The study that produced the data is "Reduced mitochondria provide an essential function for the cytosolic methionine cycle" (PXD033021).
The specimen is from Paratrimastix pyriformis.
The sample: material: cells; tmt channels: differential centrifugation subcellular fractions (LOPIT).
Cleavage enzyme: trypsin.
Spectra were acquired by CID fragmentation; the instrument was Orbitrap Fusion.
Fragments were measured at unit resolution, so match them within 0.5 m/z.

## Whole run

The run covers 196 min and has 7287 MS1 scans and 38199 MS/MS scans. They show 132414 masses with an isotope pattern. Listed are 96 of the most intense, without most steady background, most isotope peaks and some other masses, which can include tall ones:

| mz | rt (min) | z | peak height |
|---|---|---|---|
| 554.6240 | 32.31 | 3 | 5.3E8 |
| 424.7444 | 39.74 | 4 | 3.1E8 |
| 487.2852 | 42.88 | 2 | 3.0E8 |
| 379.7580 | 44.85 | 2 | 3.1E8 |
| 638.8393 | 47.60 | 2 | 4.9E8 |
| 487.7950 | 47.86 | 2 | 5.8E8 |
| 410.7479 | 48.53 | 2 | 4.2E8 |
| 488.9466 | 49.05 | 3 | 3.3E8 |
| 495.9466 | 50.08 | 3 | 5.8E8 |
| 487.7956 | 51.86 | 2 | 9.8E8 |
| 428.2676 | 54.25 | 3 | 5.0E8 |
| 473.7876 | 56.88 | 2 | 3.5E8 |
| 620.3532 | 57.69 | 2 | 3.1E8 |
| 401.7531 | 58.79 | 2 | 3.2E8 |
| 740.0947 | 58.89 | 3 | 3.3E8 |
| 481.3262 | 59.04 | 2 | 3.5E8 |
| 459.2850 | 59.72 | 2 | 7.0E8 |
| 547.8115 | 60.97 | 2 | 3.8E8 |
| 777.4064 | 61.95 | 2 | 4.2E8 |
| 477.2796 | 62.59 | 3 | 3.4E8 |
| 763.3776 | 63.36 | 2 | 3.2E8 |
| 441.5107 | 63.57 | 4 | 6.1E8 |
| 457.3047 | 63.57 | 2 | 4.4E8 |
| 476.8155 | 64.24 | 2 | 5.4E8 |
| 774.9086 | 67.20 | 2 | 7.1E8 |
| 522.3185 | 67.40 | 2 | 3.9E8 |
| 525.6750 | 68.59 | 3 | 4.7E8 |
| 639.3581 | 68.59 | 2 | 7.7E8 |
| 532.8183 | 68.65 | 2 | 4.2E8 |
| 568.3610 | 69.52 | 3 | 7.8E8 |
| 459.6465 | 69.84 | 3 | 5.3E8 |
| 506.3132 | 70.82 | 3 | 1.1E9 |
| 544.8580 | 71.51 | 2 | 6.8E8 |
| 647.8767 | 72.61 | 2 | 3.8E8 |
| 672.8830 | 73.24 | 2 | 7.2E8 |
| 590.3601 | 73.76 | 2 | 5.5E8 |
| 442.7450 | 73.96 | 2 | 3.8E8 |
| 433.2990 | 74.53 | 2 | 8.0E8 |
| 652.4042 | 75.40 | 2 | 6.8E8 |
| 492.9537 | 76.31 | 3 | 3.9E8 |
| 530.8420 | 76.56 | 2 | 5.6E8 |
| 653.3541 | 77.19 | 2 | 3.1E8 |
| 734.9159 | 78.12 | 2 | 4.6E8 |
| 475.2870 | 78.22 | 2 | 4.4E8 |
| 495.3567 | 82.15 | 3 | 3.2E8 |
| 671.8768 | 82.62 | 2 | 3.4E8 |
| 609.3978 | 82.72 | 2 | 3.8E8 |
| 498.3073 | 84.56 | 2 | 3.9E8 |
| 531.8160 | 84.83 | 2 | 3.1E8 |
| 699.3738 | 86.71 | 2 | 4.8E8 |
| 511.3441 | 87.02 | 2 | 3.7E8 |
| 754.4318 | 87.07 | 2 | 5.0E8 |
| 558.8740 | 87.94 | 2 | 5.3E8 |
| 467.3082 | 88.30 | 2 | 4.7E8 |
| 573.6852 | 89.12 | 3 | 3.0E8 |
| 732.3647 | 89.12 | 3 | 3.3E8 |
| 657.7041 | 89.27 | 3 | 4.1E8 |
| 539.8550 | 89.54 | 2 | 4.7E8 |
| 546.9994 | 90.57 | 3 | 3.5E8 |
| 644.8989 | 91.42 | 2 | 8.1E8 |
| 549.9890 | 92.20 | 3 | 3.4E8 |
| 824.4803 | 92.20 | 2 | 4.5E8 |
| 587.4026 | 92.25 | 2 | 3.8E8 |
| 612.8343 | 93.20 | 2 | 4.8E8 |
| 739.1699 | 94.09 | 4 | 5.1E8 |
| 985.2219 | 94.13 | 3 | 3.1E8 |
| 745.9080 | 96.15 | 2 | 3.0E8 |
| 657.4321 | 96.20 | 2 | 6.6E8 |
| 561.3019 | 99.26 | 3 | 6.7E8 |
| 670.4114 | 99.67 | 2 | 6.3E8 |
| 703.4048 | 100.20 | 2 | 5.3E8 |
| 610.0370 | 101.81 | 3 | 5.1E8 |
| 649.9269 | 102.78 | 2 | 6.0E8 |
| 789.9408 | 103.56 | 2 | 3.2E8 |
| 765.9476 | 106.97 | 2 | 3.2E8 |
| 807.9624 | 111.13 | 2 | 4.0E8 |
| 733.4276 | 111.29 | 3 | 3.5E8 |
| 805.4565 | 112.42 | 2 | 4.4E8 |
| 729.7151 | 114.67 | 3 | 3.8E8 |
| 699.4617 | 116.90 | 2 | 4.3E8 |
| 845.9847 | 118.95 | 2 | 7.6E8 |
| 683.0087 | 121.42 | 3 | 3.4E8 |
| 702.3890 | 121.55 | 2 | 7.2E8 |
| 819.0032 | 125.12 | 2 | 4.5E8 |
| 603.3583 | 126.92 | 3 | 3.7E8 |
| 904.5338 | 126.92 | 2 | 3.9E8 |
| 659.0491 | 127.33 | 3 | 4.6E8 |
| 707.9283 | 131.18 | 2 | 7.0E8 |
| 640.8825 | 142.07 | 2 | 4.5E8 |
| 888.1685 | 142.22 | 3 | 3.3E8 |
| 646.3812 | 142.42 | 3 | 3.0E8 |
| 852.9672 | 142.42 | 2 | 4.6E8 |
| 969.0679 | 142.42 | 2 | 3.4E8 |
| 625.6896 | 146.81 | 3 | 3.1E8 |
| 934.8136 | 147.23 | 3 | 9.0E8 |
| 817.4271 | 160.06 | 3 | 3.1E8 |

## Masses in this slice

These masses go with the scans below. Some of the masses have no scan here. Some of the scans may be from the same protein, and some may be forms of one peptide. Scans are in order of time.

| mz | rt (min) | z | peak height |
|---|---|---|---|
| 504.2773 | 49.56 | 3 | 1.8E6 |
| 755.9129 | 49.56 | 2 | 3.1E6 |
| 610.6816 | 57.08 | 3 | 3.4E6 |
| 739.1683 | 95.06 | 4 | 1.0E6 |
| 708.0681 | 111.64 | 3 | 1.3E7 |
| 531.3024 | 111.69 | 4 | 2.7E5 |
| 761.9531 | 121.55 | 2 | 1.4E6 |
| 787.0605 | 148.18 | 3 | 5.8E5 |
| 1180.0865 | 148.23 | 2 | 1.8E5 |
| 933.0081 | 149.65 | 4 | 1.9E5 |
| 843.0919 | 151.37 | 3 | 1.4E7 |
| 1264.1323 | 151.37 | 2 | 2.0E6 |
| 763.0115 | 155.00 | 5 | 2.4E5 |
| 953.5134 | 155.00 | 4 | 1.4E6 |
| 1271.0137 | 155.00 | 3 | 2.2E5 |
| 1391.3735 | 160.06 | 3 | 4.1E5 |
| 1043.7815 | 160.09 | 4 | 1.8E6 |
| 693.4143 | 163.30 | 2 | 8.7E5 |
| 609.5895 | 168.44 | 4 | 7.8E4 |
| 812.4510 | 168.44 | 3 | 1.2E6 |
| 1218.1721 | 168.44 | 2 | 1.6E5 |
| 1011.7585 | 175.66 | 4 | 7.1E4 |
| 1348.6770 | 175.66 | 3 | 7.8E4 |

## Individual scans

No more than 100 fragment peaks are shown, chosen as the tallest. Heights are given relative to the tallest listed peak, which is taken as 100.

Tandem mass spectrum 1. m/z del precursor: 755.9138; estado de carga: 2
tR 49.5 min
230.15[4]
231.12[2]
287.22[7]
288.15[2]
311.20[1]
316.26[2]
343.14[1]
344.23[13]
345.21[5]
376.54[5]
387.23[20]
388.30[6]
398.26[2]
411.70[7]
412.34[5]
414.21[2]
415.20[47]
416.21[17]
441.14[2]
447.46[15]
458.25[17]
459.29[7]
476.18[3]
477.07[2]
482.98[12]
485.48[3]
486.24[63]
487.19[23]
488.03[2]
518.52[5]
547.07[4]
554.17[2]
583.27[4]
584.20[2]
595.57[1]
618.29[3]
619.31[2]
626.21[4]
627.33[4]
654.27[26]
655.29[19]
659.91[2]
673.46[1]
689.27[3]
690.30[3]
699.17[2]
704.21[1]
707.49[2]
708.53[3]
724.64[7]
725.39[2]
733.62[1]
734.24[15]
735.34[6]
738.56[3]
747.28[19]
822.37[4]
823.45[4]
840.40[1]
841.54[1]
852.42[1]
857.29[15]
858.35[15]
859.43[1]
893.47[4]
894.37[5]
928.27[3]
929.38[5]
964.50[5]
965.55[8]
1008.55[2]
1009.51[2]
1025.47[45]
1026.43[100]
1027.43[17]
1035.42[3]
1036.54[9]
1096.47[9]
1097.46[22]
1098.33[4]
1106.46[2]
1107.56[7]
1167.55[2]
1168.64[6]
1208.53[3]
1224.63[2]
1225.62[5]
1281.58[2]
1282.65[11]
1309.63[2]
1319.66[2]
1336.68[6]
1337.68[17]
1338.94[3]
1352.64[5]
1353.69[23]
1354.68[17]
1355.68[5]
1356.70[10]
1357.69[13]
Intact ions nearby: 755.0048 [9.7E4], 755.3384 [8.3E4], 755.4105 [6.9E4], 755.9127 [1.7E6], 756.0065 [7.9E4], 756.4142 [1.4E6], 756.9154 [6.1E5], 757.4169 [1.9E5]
ID: [TMT6plex]-GGAAPAPAAAAATER, 99%
Protein: NAD(P) transhydrogenase, mitochondrial (PAPYR_8461, B0F474)
Fragment ions:
287.22: b1
316.26: a2
344.23: b2
387.23: a3
415.20: b3
416.21: b3 M+1
458.25: a4
476.18: y4
486.24: b4
487.19: b4 M+1
583.27: b5
618.29: y6
654.27: b6
689.27: y7
822.37: b8
857.29: y9
893.47: b9
964.50: b10
1008.55: y11-NH3
1009.51: y11-NH3 M+1
1025.47: y11
1035.42: b11
1096.47: y12
1106.46: b12
1336.68: b14

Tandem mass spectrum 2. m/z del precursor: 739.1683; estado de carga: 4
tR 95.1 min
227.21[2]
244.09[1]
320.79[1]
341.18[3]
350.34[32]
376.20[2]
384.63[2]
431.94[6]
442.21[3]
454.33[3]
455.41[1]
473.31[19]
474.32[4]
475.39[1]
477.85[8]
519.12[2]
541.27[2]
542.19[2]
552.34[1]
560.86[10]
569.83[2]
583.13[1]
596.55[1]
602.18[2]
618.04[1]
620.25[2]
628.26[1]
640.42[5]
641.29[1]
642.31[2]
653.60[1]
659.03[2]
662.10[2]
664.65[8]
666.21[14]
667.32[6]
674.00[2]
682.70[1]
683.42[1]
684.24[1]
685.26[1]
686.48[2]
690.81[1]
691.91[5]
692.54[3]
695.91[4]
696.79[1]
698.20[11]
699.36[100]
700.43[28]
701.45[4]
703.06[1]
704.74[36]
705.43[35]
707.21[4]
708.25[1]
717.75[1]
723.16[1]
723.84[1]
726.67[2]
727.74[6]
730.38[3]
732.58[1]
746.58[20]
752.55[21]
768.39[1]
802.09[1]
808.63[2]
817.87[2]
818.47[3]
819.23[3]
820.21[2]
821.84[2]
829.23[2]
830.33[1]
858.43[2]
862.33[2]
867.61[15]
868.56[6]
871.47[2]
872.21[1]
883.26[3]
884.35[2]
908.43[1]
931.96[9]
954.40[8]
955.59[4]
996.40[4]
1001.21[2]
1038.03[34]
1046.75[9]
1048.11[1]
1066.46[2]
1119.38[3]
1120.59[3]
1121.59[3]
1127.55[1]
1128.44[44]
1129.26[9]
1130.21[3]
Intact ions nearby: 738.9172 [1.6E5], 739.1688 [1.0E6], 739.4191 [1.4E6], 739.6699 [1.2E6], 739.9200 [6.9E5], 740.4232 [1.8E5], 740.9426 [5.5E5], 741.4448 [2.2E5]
ID: [TMT6plex]-TPLVQDAPK[TMT6plex]PEVQETYPEPK[TMT6plex], 99%
Protein: NAD(P) transhydrogenase, mitochondrial (PAPYR_8461, B0F474)
Fragment ions:
350.34: y4^2
473.31: y2
474.32: y2 M+1
541.27: b3
640.42: b4
641.29: b4 M+1
699.36: y4
700.43: y4 M+1
704.74: b9^2
817.87: b11^2
862.33: y5
867.61: b12^2
931.96: b13^2
954.40: b7
955.59: b7 M+1
1038.03: b15-H2O^2 or b15-NH3^2
1046.75: b15^2
1128.44: b16^2

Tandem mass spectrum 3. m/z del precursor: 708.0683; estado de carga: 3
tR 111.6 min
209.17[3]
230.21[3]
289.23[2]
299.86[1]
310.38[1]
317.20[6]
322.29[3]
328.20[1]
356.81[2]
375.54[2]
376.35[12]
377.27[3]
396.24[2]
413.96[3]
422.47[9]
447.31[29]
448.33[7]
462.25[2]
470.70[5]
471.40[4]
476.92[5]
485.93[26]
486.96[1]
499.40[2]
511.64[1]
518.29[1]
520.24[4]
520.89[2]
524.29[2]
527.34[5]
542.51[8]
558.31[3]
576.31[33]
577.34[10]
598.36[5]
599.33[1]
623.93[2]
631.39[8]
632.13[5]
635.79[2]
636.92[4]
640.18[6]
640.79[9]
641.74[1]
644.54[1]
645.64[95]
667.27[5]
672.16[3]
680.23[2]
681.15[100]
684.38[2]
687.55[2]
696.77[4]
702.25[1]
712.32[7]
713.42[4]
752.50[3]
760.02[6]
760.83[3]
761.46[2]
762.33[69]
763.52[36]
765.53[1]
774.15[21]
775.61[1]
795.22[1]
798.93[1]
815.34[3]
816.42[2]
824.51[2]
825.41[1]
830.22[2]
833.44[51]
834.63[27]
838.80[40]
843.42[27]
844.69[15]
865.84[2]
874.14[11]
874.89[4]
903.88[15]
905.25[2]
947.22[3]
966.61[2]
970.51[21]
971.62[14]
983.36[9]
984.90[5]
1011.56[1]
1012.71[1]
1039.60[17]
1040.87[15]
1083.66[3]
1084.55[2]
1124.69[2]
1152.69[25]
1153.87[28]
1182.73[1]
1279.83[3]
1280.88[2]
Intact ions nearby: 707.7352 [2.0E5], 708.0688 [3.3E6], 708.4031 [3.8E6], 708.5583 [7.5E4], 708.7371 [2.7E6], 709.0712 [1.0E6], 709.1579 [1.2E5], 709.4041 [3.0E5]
ID: [TMT6plex]-SPIANMPVIHAWEAK[TMT6plex], 99%
Protein: NAD(P) transhydrogenase, mitochondrial (PAPYR_8461, B0F474)
Fragment ions:
289.23: a1
317.20: b1
376.35: y1
377.27: y1 M+1
422.47: b6^2
447.31: y2
448.33: y2 M+1
470.70: b7^2
485.93: y6^2
520.24: b8^2
527.34: b3
542.51: y7^2
558.31: y3-H2O
576.31: y3
577.34: y3 M+1
598.36: b4
599.33: b4 M+1
631.39: y9-H2O^2
640.79: y9^2
645.64: b10^2
681.15: b11^2
712.32: b5
713.42: b5 M+1
762.33: y4
763.52: y4 M+1
774.15: b12^2
833.44: y5
834.63: y5 M+1
838.80: b13^2
843.42: b6
874.14: b14^2
903.88: y14^2
970.51: y6
971.62: y6 M+1
1039.60: b8
1083.66: y7
1084.55: y7 M+1
1152.69: b9
1279.83: y9
1280.88: y9 M+1

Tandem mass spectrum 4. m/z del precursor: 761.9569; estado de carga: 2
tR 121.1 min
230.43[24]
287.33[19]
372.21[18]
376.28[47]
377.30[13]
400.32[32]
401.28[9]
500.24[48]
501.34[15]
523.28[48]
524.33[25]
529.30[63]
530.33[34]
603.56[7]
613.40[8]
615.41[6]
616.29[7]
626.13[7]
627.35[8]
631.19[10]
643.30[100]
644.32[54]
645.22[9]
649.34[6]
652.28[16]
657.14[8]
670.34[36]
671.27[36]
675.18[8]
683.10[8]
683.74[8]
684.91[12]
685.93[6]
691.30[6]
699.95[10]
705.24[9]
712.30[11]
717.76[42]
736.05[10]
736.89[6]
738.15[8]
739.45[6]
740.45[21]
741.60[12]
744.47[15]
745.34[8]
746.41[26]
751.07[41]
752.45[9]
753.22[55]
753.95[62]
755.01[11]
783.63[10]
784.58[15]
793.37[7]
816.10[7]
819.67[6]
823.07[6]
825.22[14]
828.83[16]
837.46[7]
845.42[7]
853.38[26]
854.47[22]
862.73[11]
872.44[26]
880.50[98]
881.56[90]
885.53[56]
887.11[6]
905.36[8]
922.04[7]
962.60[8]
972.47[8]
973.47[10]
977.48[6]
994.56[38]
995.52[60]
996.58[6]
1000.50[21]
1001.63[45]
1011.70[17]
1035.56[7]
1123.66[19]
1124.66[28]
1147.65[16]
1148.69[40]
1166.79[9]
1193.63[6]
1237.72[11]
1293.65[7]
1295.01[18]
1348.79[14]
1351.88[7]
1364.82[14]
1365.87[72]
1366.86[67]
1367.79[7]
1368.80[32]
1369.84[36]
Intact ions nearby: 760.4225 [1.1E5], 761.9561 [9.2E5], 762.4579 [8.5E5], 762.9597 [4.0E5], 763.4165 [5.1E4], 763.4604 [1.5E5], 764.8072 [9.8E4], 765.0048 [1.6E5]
ID: [TMT6plex]-GIENPLFFK[TMT6plex], 99%
Protein: NAD(P) transhydrogenase, mitochondrial (PAPYR_8461, B0F474)
Fragment ions:
372.21: a2
376.28: y1
377.30: y1 M+1
400.32: b2
401.28: b2 M+1
523.28: y2
529.30: b3
615.41: a4
643.30: b4
644.32: b4 M+1
652.28: y3-H2O
670.34: y3
740.45: b5
741.60: b5 M+1
753.22: prec-H2O^2
853.38: b6
880.50: y5
977.48: y6-NH3
994.56: y6
1000.50: b7
1123.66: y7
1147.65: b8

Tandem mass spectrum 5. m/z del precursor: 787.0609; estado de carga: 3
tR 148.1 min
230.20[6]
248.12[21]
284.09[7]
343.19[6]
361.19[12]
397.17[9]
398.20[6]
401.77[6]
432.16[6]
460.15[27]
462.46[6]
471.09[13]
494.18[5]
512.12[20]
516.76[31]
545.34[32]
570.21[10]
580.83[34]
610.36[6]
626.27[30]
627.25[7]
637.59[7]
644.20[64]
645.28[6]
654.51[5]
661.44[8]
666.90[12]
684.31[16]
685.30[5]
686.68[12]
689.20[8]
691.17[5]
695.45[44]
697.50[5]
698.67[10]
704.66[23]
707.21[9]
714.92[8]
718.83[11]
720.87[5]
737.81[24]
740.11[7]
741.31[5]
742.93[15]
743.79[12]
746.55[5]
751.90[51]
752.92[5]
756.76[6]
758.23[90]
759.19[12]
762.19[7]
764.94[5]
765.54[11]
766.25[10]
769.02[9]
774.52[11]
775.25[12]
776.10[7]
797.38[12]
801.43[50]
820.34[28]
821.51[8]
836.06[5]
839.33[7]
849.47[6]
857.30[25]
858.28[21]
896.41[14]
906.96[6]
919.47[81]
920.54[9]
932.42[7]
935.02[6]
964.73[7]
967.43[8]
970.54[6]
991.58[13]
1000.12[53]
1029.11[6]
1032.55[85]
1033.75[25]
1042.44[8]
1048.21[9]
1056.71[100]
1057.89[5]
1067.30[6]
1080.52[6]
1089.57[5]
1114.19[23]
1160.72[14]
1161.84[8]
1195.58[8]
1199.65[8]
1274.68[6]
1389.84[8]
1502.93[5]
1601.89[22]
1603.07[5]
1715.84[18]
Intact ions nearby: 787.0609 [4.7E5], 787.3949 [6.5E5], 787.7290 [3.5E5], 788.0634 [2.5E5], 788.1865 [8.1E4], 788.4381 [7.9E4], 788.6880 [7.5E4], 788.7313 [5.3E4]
ID: [TMT6plex]-TDC[Carbamidomethyl]TLVIGANDIVNPDALDN, 99%
Protein: NAD(P) transhydrogenase, mitochondrial (PAPYR_8461, B0F474)
Fragment ions:
248.12: y2
343.19: y3-H2O
361.19: y3
432.16: y4
460.15: b6^2
516.76: b7^2
545.34: b8^2
580.83: b9^2
626.27: y6-H2O
644.20: y6
645.28: y6 M+1
689.20: b4-H2O
695.45: b11^2
707.21: b4
742.93: b12-H2O^2
751.90: b12^2
758.23: y7
759.19: y7 M+1
801.43: b13^2
820.34: b5
821.51: b5 M+1
839.33: y8-H2O
849.47: b14-H2O^2
857.30: y8
906.96: b15^2
919.47: b6
920.54: b6 M+1
970.54: y9
1000.12: b17^2
1032.55: b7
1033.75: b7 M+1
1056.71: b18^2
1089.57: b8
1114.19: b19^2
1160.72: b9
1161.84: b9 M+1
1199.65: y11
1274.68: b10
1601.89: b13
1603.07: b13 M+1
1715.84: b14

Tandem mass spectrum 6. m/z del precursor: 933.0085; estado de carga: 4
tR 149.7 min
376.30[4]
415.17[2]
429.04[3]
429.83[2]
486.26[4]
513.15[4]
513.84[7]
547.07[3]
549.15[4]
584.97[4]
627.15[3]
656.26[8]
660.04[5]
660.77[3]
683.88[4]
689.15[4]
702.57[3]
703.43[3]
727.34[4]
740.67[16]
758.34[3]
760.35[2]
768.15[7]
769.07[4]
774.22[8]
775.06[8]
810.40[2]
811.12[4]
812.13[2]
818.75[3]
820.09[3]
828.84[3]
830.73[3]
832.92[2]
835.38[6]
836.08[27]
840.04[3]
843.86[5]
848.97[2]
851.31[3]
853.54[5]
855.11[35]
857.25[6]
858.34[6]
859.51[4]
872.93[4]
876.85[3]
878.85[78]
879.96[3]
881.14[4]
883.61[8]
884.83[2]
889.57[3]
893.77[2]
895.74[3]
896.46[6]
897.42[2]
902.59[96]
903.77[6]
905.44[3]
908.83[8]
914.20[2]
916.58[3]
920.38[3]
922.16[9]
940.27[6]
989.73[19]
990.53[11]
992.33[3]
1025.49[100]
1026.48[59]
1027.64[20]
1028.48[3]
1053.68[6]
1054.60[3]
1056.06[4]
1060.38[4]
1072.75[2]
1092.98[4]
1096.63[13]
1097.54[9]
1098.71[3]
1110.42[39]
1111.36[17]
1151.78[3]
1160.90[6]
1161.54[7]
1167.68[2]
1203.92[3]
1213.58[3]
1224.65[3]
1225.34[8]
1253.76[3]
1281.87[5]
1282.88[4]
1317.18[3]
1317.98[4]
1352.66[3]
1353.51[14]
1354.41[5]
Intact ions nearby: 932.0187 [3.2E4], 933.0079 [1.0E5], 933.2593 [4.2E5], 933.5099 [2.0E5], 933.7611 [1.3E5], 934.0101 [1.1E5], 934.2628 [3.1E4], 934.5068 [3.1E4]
ID: [TMT6plex]-M[Oxidation]LYGDANK[TMT6plex]VALDIVAGLTQGGAAPAPAAAAATER, 99%
Protein: NAD(P) transhydrogenase, mitochondrial (PAPYR_8461, B0F474)
Fragment ions:
760.35: y8
896.46: b6
897.42: b6 M+1
989.73: b14^2
1025.49: y11
1026.48: y11 M+1
1096.63: y12 or y24^2
1110.42: b17^2
1167.68: y13

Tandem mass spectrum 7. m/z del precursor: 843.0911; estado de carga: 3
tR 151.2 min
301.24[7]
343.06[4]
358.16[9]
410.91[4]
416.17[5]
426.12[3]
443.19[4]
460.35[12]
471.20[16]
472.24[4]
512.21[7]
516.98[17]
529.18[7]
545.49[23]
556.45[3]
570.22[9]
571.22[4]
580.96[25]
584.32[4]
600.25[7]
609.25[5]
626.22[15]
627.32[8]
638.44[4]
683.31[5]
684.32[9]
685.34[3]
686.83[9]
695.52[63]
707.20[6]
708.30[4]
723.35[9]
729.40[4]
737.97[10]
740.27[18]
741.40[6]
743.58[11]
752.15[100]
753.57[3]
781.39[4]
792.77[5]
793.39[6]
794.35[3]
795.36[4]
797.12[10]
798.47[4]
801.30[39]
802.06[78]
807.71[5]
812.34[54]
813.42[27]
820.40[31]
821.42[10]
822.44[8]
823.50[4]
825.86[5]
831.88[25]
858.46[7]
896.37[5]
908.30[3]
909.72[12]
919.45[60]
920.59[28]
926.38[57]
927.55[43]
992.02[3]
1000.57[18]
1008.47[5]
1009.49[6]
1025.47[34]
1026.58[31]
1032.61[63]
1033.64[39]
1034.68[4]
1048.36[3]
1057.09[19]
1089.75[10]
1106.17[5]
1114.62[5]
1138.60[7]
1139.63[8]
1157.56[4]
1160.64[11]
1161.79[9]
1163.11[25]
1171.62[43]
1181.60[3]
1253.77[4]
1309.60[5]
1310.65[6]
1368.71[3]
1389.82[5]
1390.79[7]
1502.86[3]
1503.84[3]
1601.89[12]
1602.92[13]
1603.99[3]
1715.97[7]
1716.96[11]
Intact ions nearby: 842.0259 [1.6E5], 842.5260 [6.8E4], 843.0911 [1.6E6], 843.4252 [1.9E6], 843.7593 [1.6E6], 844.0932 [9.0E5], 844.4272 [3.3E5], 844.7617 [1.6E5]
Relative to scan 5, this peptide measures about 168.09 Da heavier. The peaks in common include scan 5's b8^2, b9, b9^2, b11^2, b12^2, b13, b13^2 and b14. Shifted by that mass: scan 5's y2 to 416.17 (y4 here), y3 to 529.18 (y5 here), y4 to 600.25 (y6 here), y6 to 812.34 (y8 here), y7 to 926.38 (y9 here).
ID: [TMT6plex]-TDC[Carbamidomethyl]TLVIGANDIVNPDALDNPA, 99%
Protein: NAD(P) transhydrogenase, mitochondrial (PAPYR_8461, B0F474)
Fragment ions:
301.24: y3
416.17: y4
460.35: b6^2
512.21: y5-NH3
516.98: b7^2
529.18: y5
545.49: b8^2
580.96: b9^2
600.25: y6
686.83: b11-H2O^2 or b11-NH3^2
695.52: b11^2
707.20: b4
752.15: b12^2
795.36: y8-NH3
801.30: b13^2
812.34: y8
813.42: y8 M+1
820.40: b5
821.42: b5 M+1
858.46: b14^2
908.30: y9-H2O
919.45: b6
920.59: b6 M+1
926.38: y9
927.55: y9 M+1
1008.47: y10-NH3
1025.47: y10
1032.61: b7
1033.64: b7 M+1
1138.60: y11
1160.64: b9
1161.79: b9 M+1
1502.86: b12
1503.84: b12 M+1
1601.89: b13
1602.92: b13 M+1
1715.97: b14

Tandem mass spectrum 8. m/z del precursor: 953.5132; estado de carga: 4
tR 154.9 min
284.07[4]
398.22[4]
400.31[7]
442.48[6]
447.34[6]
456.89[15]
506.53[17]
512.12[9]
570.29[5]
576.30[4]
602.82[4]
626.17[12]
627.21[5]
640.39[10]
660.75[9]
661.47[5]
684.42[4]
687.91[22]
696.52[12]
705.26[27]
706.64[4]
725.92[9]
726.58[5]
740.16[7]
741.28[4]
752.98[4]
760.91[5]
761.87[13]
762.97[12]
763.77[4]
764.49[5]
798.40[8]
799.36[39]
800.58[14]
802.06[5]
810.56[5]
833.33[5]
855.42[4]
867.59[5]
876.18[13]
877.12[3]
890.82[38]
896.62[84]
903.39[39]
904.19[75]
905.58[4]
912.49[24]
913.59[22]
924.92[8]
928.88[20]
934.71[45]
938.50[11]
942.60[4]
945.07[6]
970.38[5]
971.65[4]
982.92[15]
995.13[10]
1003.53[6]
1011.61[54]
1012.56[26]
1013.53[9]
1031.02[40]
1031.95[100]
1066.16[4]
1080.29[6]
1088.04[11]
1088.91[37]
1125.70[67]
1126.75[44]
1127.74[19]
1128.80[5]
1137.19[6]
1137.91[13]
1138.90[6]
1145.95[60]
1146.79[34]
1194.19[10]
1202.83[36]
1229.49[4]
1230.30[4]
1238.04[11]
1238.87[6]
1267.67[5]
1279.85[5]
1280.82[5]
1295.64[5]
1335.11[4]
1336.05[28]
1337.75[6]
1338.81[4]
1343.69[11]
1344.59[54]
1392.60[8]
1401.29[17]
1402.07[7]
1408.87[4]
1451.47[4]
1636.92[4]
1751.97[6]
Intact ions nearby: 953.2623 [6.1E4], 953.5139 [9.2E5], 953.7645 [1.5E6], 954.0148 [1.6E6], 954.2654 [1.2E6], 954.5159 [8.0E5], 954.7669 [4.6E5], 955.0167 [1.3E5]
Against scan 3, the neutral mass is about 1688.84 Da heavier. The peaks in common include scan 3's y2, y3, y5, y6, y9, y9^2 and y14^2.
ID: [TMT6plex]-VIGANDIVNPDALDNPASPIANMPVIHAWEAK[TMT6plex], 99%
Protein: NAD(P) transhydrogenase, mitochondrial (PAPYR_8461, B0F474)
Fragment ions:
442.48: b2
447.34: y2
456.89: b7^2
506.53: b8^2
570.29: b4
576.30: y3
640.39: y9^2
684.42: b5
687.91: y17^3
725.92: y18^3
798.40: y12^2
799.36: b6
833.33: y5
876.18: b15^2
903.39: y14^2
912.49: b7
970.38: y6
982.92: y16^2
1003.53: b18^2
1011.61: b8
1012.56: b8 M+1
1031.02: y17^2
1088.04: y18^2
1125.70: b9
1126.75: b9 M+1
1145.95: y19^2
1238.04: y21^2
1279.85: y9
1337.75: b11
1338.81: b11 M+1
1343.69: y23^2
1408.87: b12
1636.92: b14

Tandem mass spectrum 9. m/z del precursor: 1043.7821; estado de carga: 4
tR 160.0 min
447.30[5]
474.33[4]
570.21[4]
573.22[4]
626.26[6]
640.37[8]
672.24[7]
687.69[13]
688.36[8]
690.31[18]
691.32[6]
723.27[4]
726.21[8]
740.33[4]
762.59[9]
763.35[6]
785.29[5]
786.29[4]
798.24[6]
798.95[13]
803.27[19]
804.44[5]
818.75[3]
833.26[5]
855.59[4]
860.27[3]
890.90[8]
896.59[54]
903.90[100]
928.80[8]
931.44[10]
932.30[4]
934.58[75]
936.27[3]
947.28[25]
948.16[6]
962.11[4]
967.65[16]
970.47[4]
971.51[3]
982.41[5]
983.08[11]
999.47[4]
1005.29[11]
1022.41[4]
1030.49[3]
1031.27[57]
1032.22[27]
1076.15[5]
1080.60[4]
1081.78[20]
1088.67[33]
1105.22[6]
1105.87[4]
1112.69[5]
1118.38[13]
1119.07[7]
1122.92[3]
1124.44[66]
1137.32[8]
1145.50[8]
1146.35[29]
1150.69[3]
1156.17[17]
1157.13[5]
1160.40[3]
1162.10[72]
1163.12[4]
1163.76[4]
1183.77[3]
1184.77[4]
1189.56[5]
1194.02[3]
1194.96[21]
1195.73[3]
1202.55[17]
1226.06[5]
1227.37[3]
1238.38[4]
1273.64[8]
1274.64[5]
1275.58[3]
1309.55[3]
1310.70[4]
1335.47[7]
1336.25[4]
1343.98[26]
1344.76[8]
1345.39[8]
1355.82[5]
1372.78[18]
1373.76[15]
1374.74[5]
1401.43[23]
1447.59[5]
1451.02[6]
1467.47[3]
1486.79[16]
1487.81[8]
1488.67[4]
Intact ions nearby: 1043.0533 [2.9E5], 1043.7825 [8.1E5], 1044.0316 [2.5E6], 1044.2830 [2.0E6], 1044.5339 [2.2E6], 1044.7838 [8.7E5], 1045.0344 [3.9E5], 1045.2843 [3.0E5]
Relative to scan 8, the neutral mass is about 361.08 Da heavier. Recurring here: scan 8's y2, y6, y9^2, y17^2, y19^2 and y23^2. Shifted by that mass: that scan's b2 to 803.27 (b7 here), b4 to 931.44 (b9 here), b7 to 1273.64 (b12 here), b8 to 1372.78 (b13 here), b9 to 1486.79 (b14 here).
ID: TDC[Carbamidomethyl]TLVIGANDIVNPDALDNPASPIANMPVIHAWEAK[TMT6plex], 99%
Protein: NAD(P) transhydrogenase, mitochondrial (PAPYR_8461, B0F474)
Fragment ions:
447.30: y2
573.22: b5-H2O
640.37: y9^2
690.31: b6
691.32: b6 M+1
762.59: y4
803.27: b7
804.44: b7 M+1
896.59: y23^3
903.90: y14^2
931.44: b9
932.30: b9 M+1
934.58: y24^3
947.28: y15^2
970.47: y6
971.51: y6 M+1
1005.29: y26^3
1031.27: y17^2
1145.50: y19^2
1162.10: y31^3
1194.96: y32^3
1202.55: y20^2
1273.64: b12
1274.64: b12 M+1
1343.98: y23^2
1372.78: b13
1373.76: b13 M+1
1486.79: b14
1487.81: b14 M+1

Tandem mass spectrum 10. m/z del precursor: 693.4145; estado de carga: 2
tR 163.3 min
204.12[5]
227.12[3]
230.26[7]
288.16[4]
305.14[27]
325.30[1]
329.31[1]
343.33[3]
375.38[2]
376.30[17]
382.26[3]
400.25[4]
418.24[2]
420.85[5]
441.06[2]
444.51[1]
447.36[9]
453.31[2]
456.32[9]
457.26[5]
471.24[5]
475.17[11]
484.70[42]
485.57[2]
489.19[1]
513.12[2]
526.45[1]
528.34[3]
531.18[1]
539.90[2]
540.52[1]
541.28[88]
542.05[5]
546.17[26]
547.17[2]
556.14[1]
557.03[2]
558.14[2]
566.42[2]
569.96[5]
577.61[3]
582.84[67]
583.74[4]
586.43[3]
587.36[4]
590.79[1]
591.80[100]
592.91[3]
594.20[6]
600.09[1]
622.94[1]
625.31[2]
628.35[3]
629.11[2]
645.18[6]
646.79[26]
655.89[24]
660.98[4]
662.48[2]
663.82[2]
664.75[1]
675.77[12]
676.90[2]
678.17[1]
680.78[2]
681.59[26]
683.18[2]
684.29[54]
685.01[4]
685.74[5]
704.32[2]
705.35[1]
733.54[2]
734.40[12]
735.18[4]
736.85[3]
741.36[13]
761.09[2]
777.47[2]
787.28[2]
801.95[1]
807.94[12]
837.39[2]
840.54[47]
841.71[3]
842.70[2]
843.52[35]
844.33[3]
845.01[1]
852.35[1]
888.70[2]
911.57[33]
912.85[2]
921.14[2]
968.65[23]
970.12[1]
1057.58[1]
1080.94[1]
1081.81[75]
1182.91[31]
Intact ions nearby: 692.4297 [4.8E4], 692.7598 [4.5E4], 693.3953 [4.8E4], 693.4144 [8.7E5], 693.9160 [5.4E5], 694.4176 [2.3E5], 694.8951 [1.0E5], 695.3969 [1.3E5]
ID: [TMT6plex]-VALDIVAGLTQG, 99%
Protein: NAD(P) transhydrogenase, mitochondrial (PAPYR_8461, B0F474)
Fragment ions:
204.12: y2
288.16: y3-NH3
305.14: y3
382.26: b2-H2O
418.24: y4
475.17: y5
528.34: y6-H2O
546.17: y6
547.17: y6 M+1
684.29: prec-H2O^2
741.36: b5
840.54: b6
841.71: b6 M+1
911.57: b7
968.65: b8
1081.81: b9
1182.91: b10

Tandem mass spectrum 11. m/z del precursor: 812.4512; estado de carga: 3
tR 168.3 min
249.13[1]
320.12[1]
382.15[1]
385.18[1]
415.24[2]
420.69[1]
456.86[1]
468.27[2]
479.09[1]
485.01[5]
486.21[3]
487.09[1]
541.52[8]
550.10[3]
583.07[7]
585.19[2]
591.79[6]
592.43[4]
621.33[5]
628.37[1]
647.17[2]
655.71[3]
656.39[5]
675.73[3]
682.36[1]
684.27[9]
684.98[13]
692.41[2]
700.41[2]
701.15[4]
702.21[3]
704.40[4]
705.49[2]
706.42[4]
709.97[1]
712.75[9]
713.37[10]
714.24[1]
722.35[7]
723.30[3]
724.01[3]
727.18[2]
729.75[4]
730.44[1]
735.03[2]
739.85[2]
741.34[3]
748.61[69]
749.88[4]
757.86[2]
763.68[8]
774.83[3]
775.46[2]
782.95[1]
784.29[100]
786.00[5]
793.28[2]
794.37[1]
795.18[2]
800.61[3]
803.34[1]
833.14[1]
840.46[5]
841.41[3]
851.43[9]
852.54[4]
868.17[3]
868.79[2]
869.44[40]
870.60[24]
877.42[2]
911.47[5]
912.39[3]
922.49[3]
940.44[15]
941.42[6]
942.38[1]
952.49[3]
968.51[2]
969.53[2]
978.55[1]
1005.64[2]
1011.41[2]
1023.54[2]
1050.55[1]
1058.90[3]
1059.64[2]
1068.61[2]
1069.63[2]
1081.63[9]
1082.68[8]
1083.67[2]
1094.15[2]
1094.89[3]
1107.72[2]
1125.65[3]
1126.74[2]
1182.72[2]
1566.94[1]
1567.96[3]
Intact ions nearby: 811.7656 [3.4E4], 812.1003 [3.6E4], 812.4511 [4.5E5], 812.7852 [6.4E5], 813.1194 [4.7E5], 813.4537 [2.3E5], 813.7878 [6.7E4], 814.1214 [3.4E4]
Relative to scan 10, the neutral mass is about 1049.52 Da heavier. Recurring here: scan 10's b5, b6, b7, b8 and b9.
ID: [TMT6plex]-VALDIVAGLTQGGAAPAPAAAAATE, 99%
Protein: NAD(P) transhydrogenase, mitochondrial (PAPYR_8461, B0F474)
Fragment ions:
684.27: b12^2 or y8-NH3
712.75: b13^2
741.34: b5
748.61: b14^2
784.29: b15^2
840.46: b6
841.41: b6 M+1
851.43: y10-H2O
852.54: y10-H2O M+1
868.17: b17^2
869.44: y10
870.60: y10 M+1
911.47: b7
922.49: y11-H2O
940.44: y11
941.42: y11 M+1
968.51: b8
969.53: b8 M+1
1068.61: y13
1081.63: b9
1082.68: b9 M+1
1125.65: y14
1126.74: y14 M+1

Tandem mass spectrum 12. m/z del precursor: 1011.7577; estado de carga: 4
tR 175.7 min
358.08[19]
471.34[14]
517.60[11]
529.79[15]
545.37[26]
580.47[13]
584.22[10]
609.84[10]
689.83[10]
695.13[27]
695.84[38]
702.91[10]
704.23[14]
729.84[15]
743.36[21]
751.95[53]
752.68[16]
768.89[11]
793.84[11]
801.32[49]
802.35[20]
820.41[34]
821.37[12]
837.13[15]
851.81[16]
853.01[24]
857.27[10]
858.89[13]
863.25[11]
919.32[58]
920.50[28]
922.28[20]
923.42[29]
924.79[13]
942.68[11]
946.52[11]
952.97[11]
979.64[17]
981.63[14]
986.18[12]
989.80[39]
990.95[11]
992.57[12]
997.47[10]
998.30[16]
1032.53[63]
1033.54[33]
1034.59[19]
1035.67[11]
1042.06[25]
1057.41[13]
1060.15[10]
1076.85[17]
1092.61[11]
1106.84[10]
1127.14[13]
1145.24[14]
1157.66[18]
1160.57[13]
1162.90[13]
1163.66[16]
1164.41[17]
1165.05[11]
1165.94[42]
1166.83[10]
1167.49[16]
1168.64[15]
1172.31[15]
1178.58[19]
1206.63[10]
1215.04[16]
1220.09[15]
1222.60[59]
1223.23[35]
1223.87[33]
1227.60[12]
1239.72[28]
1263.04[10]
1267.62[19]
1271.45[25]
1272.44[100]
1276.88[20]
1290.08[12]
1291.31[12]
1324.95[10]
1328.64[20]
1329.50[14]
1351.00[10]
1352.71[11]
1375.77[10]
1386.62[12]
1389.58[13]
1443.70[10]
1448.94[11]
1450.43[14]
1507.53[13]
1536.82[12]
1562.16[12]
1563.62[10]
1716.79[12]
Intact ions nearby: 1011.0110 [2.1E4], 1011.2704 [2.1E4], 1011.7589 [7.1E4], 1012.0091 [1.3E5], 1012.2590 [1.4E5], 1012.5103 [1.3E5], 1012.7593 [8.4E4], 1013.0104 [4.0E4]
Against scan 7, this peptide measures about 1516.75 Da heavier. Recurring here: that scan's b5, b6, b7, b9, b12^2 and b13^2.
ID: [TMT6plex]-TDC[Carbamidomethyl]TLVIGANDIVNPDALDNPASPIANMPVIHAWEA, 90%
Protein: NAD(P) transhydrogenase, mitochondrial (PAPYR_8461, B0F474)
Fragment ions:
751.95: b12^2
801.32: b13^2
820.41: b5
821.37: b5 M+1
919.32: b6
920.50: b6 M+1
922.28: y8
1032.53: b7
1033.54: b7 M+1
1160.57: b9
1165.05: y22^2
1167.49: y10
1271.45: y24^2
1389.58: b11

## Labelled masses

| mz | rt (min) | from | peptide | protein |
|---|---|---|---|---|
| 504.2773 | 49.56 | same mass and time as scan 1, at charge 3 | [TMT6plex]-GGAAPAPAAAAATER | NAD(P) transhydrogenase, mitochondrial (B0F474) |
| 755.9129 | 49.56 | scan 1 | [TMT6plex]-GGAAPAPAAAAATER | NAD(P) transhydrogenase, mitochondrial (B0F474) |
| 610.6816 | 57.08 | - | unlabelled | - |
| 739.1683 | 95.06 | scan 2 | [TMT6plex]-TPLVQDAPK[TMT6plex]PEVQETYPEPK[TMT6plex] | NAD(P) transhydrogenase, mitochondrial (B0F474) |
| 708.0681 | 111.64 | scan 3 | [TMT6plex]-SPIANMPVIHAWEAK[TMT6plex] | NAD(P) transhydrogenase, mitochondrial (B0F474) |
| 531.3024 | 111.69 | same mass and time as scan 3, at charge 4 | [TMT6plex]-SPIANMPVIHAWEAK[TMT6plex] | NAD(P) transhydrogenase, mitochondrial (B0F474) |
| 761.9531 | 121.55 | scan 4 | [TMT6plex]-GIENPLFFK[TMT6plex] | NAD(P) transhydrogenase, mitochondrial (B0F474) |
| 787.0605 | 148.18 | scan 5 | [TMT6plex]-TDC[Carbamidomethyl]TLVIGANDIVNPDALDN | NAD(P) transhydrogenase, mitochondrial (B0F474) |
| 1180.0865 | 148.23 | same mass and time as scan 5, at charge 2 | [TMT6plex]-TDC[Carbamidomethyl]TLVIGANDIVNPDALDN | NAD(P) transhydrogenase, mitochondrial (B0F474) |
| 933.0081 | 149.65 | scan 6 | [TMT6plex]-M[Oxidation]LYGDANK[TMT6plex]VALDIVAGLTQGGAAPAPAAAAATER | NAD(P) transhydrogenase, mitochondrial (B0F474) |
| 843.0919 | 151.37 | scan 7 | [TMT6plex]-TDC[Carbamidomethyl]TLVIGANDIVNPDALDNPA | NAD(P) transhydrogenase, mitochondrial (B0F474) |
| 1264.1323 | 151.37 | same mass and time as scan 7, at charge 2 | [TMT6plex]-TDC[Carbamidomethyl]TLVIGANDIVNPDALDNPA | NAD(P) transhydrogenase, mitochondrial (B0F474) |
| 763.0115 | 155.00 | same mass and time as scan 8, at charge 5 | [TMT6plex]-VIGANDIVNPDALDNPASPIANMPVIHAWEAK[TMT6plex] | NAD(P) transhydrogenase, mitochondrial (B0F474) |
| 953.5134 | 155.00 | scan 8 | [TMT6plex]-VIGANDIVNPDALDNPASPIANMPVIHAWEAK[TMT6plex] | NAD(P) transhydrogenase, mitochondrial (B0F474) |
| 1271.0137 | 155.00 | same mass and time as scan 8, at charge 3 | [TMT6plex]-VIGANDIVNPDALDNPASPIANMPVIHAWEAK[TMT6plex] | NAD(P) transhydrogenase, mitochondrial (B0F474) |
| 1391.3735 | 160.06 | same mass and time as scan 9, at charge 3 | TDC[Carbamidomethyl]TLVIGANDIVNPDALDNPASPIANMPVIHAWEAK[TMT6plex] | NAD(P) transhydrogenase, mitochondrial (B0F474) |
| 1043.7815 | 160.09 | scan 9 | TDC[Carbamidomethyl]TLVIGANDIVNPDALDNPASPIANMPVIHAWEAK[TMT6plex] | NAD(P) transhydrogenase, mitochondrial (B0F474) |
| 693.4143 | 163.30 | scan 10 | [TMT6plex]-VALDIVAGLTQG | NAD(P) transhydrogenase, mitochondrial (B0F474) |
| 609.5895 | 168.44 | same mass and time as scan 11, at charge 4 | [TMT6plex]-VALDIVAGLTQGGAAPAPAAAAATE | NAD(P) transhydrogenase, mitochondrial (B0F474) |
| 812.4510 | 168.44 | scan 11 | [TMT6plex]-VALDIVAGLTQGGAAPAPAAAAATE | NAD(P) transhydrogenase, mitochondrial (B0F474) |
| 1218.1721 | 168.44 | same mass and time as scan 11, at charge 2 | [TMT6plex]-VALDIVAGLTQGGAAPAPAAAAATE | NAD(P) transhydrogenase, mitochondrial (B0F474) |
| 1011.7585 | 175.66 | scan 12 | [TMT6plex]-TDC[Carbamidomethyl]TLVIGANDIVNPDALDNPASPIANMPVIHAWEA | NAD(P) transhydrogenase, mitochondrial (B0F474) |
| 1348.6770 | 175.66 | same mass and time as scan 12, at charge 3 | [TMT6plex]-TDC[Carbamidomethyl]TLVIGANDIVNPDALDNPASPIANMPVIHAWEA | NAD(P) transhydrogenase, mitochondrial (B0F474) |

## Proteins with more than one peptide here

- Scans 1, 2, 3, 4, 5, 6, 7, 8, 9, 10, 11 and 12: 12 peptides of NAD(P) transhydrogenase, mitochondrial (PAPYR_8461, B0F474). These scans cover residues 417-453, 468-476 and 481-534 of its 1151 residues.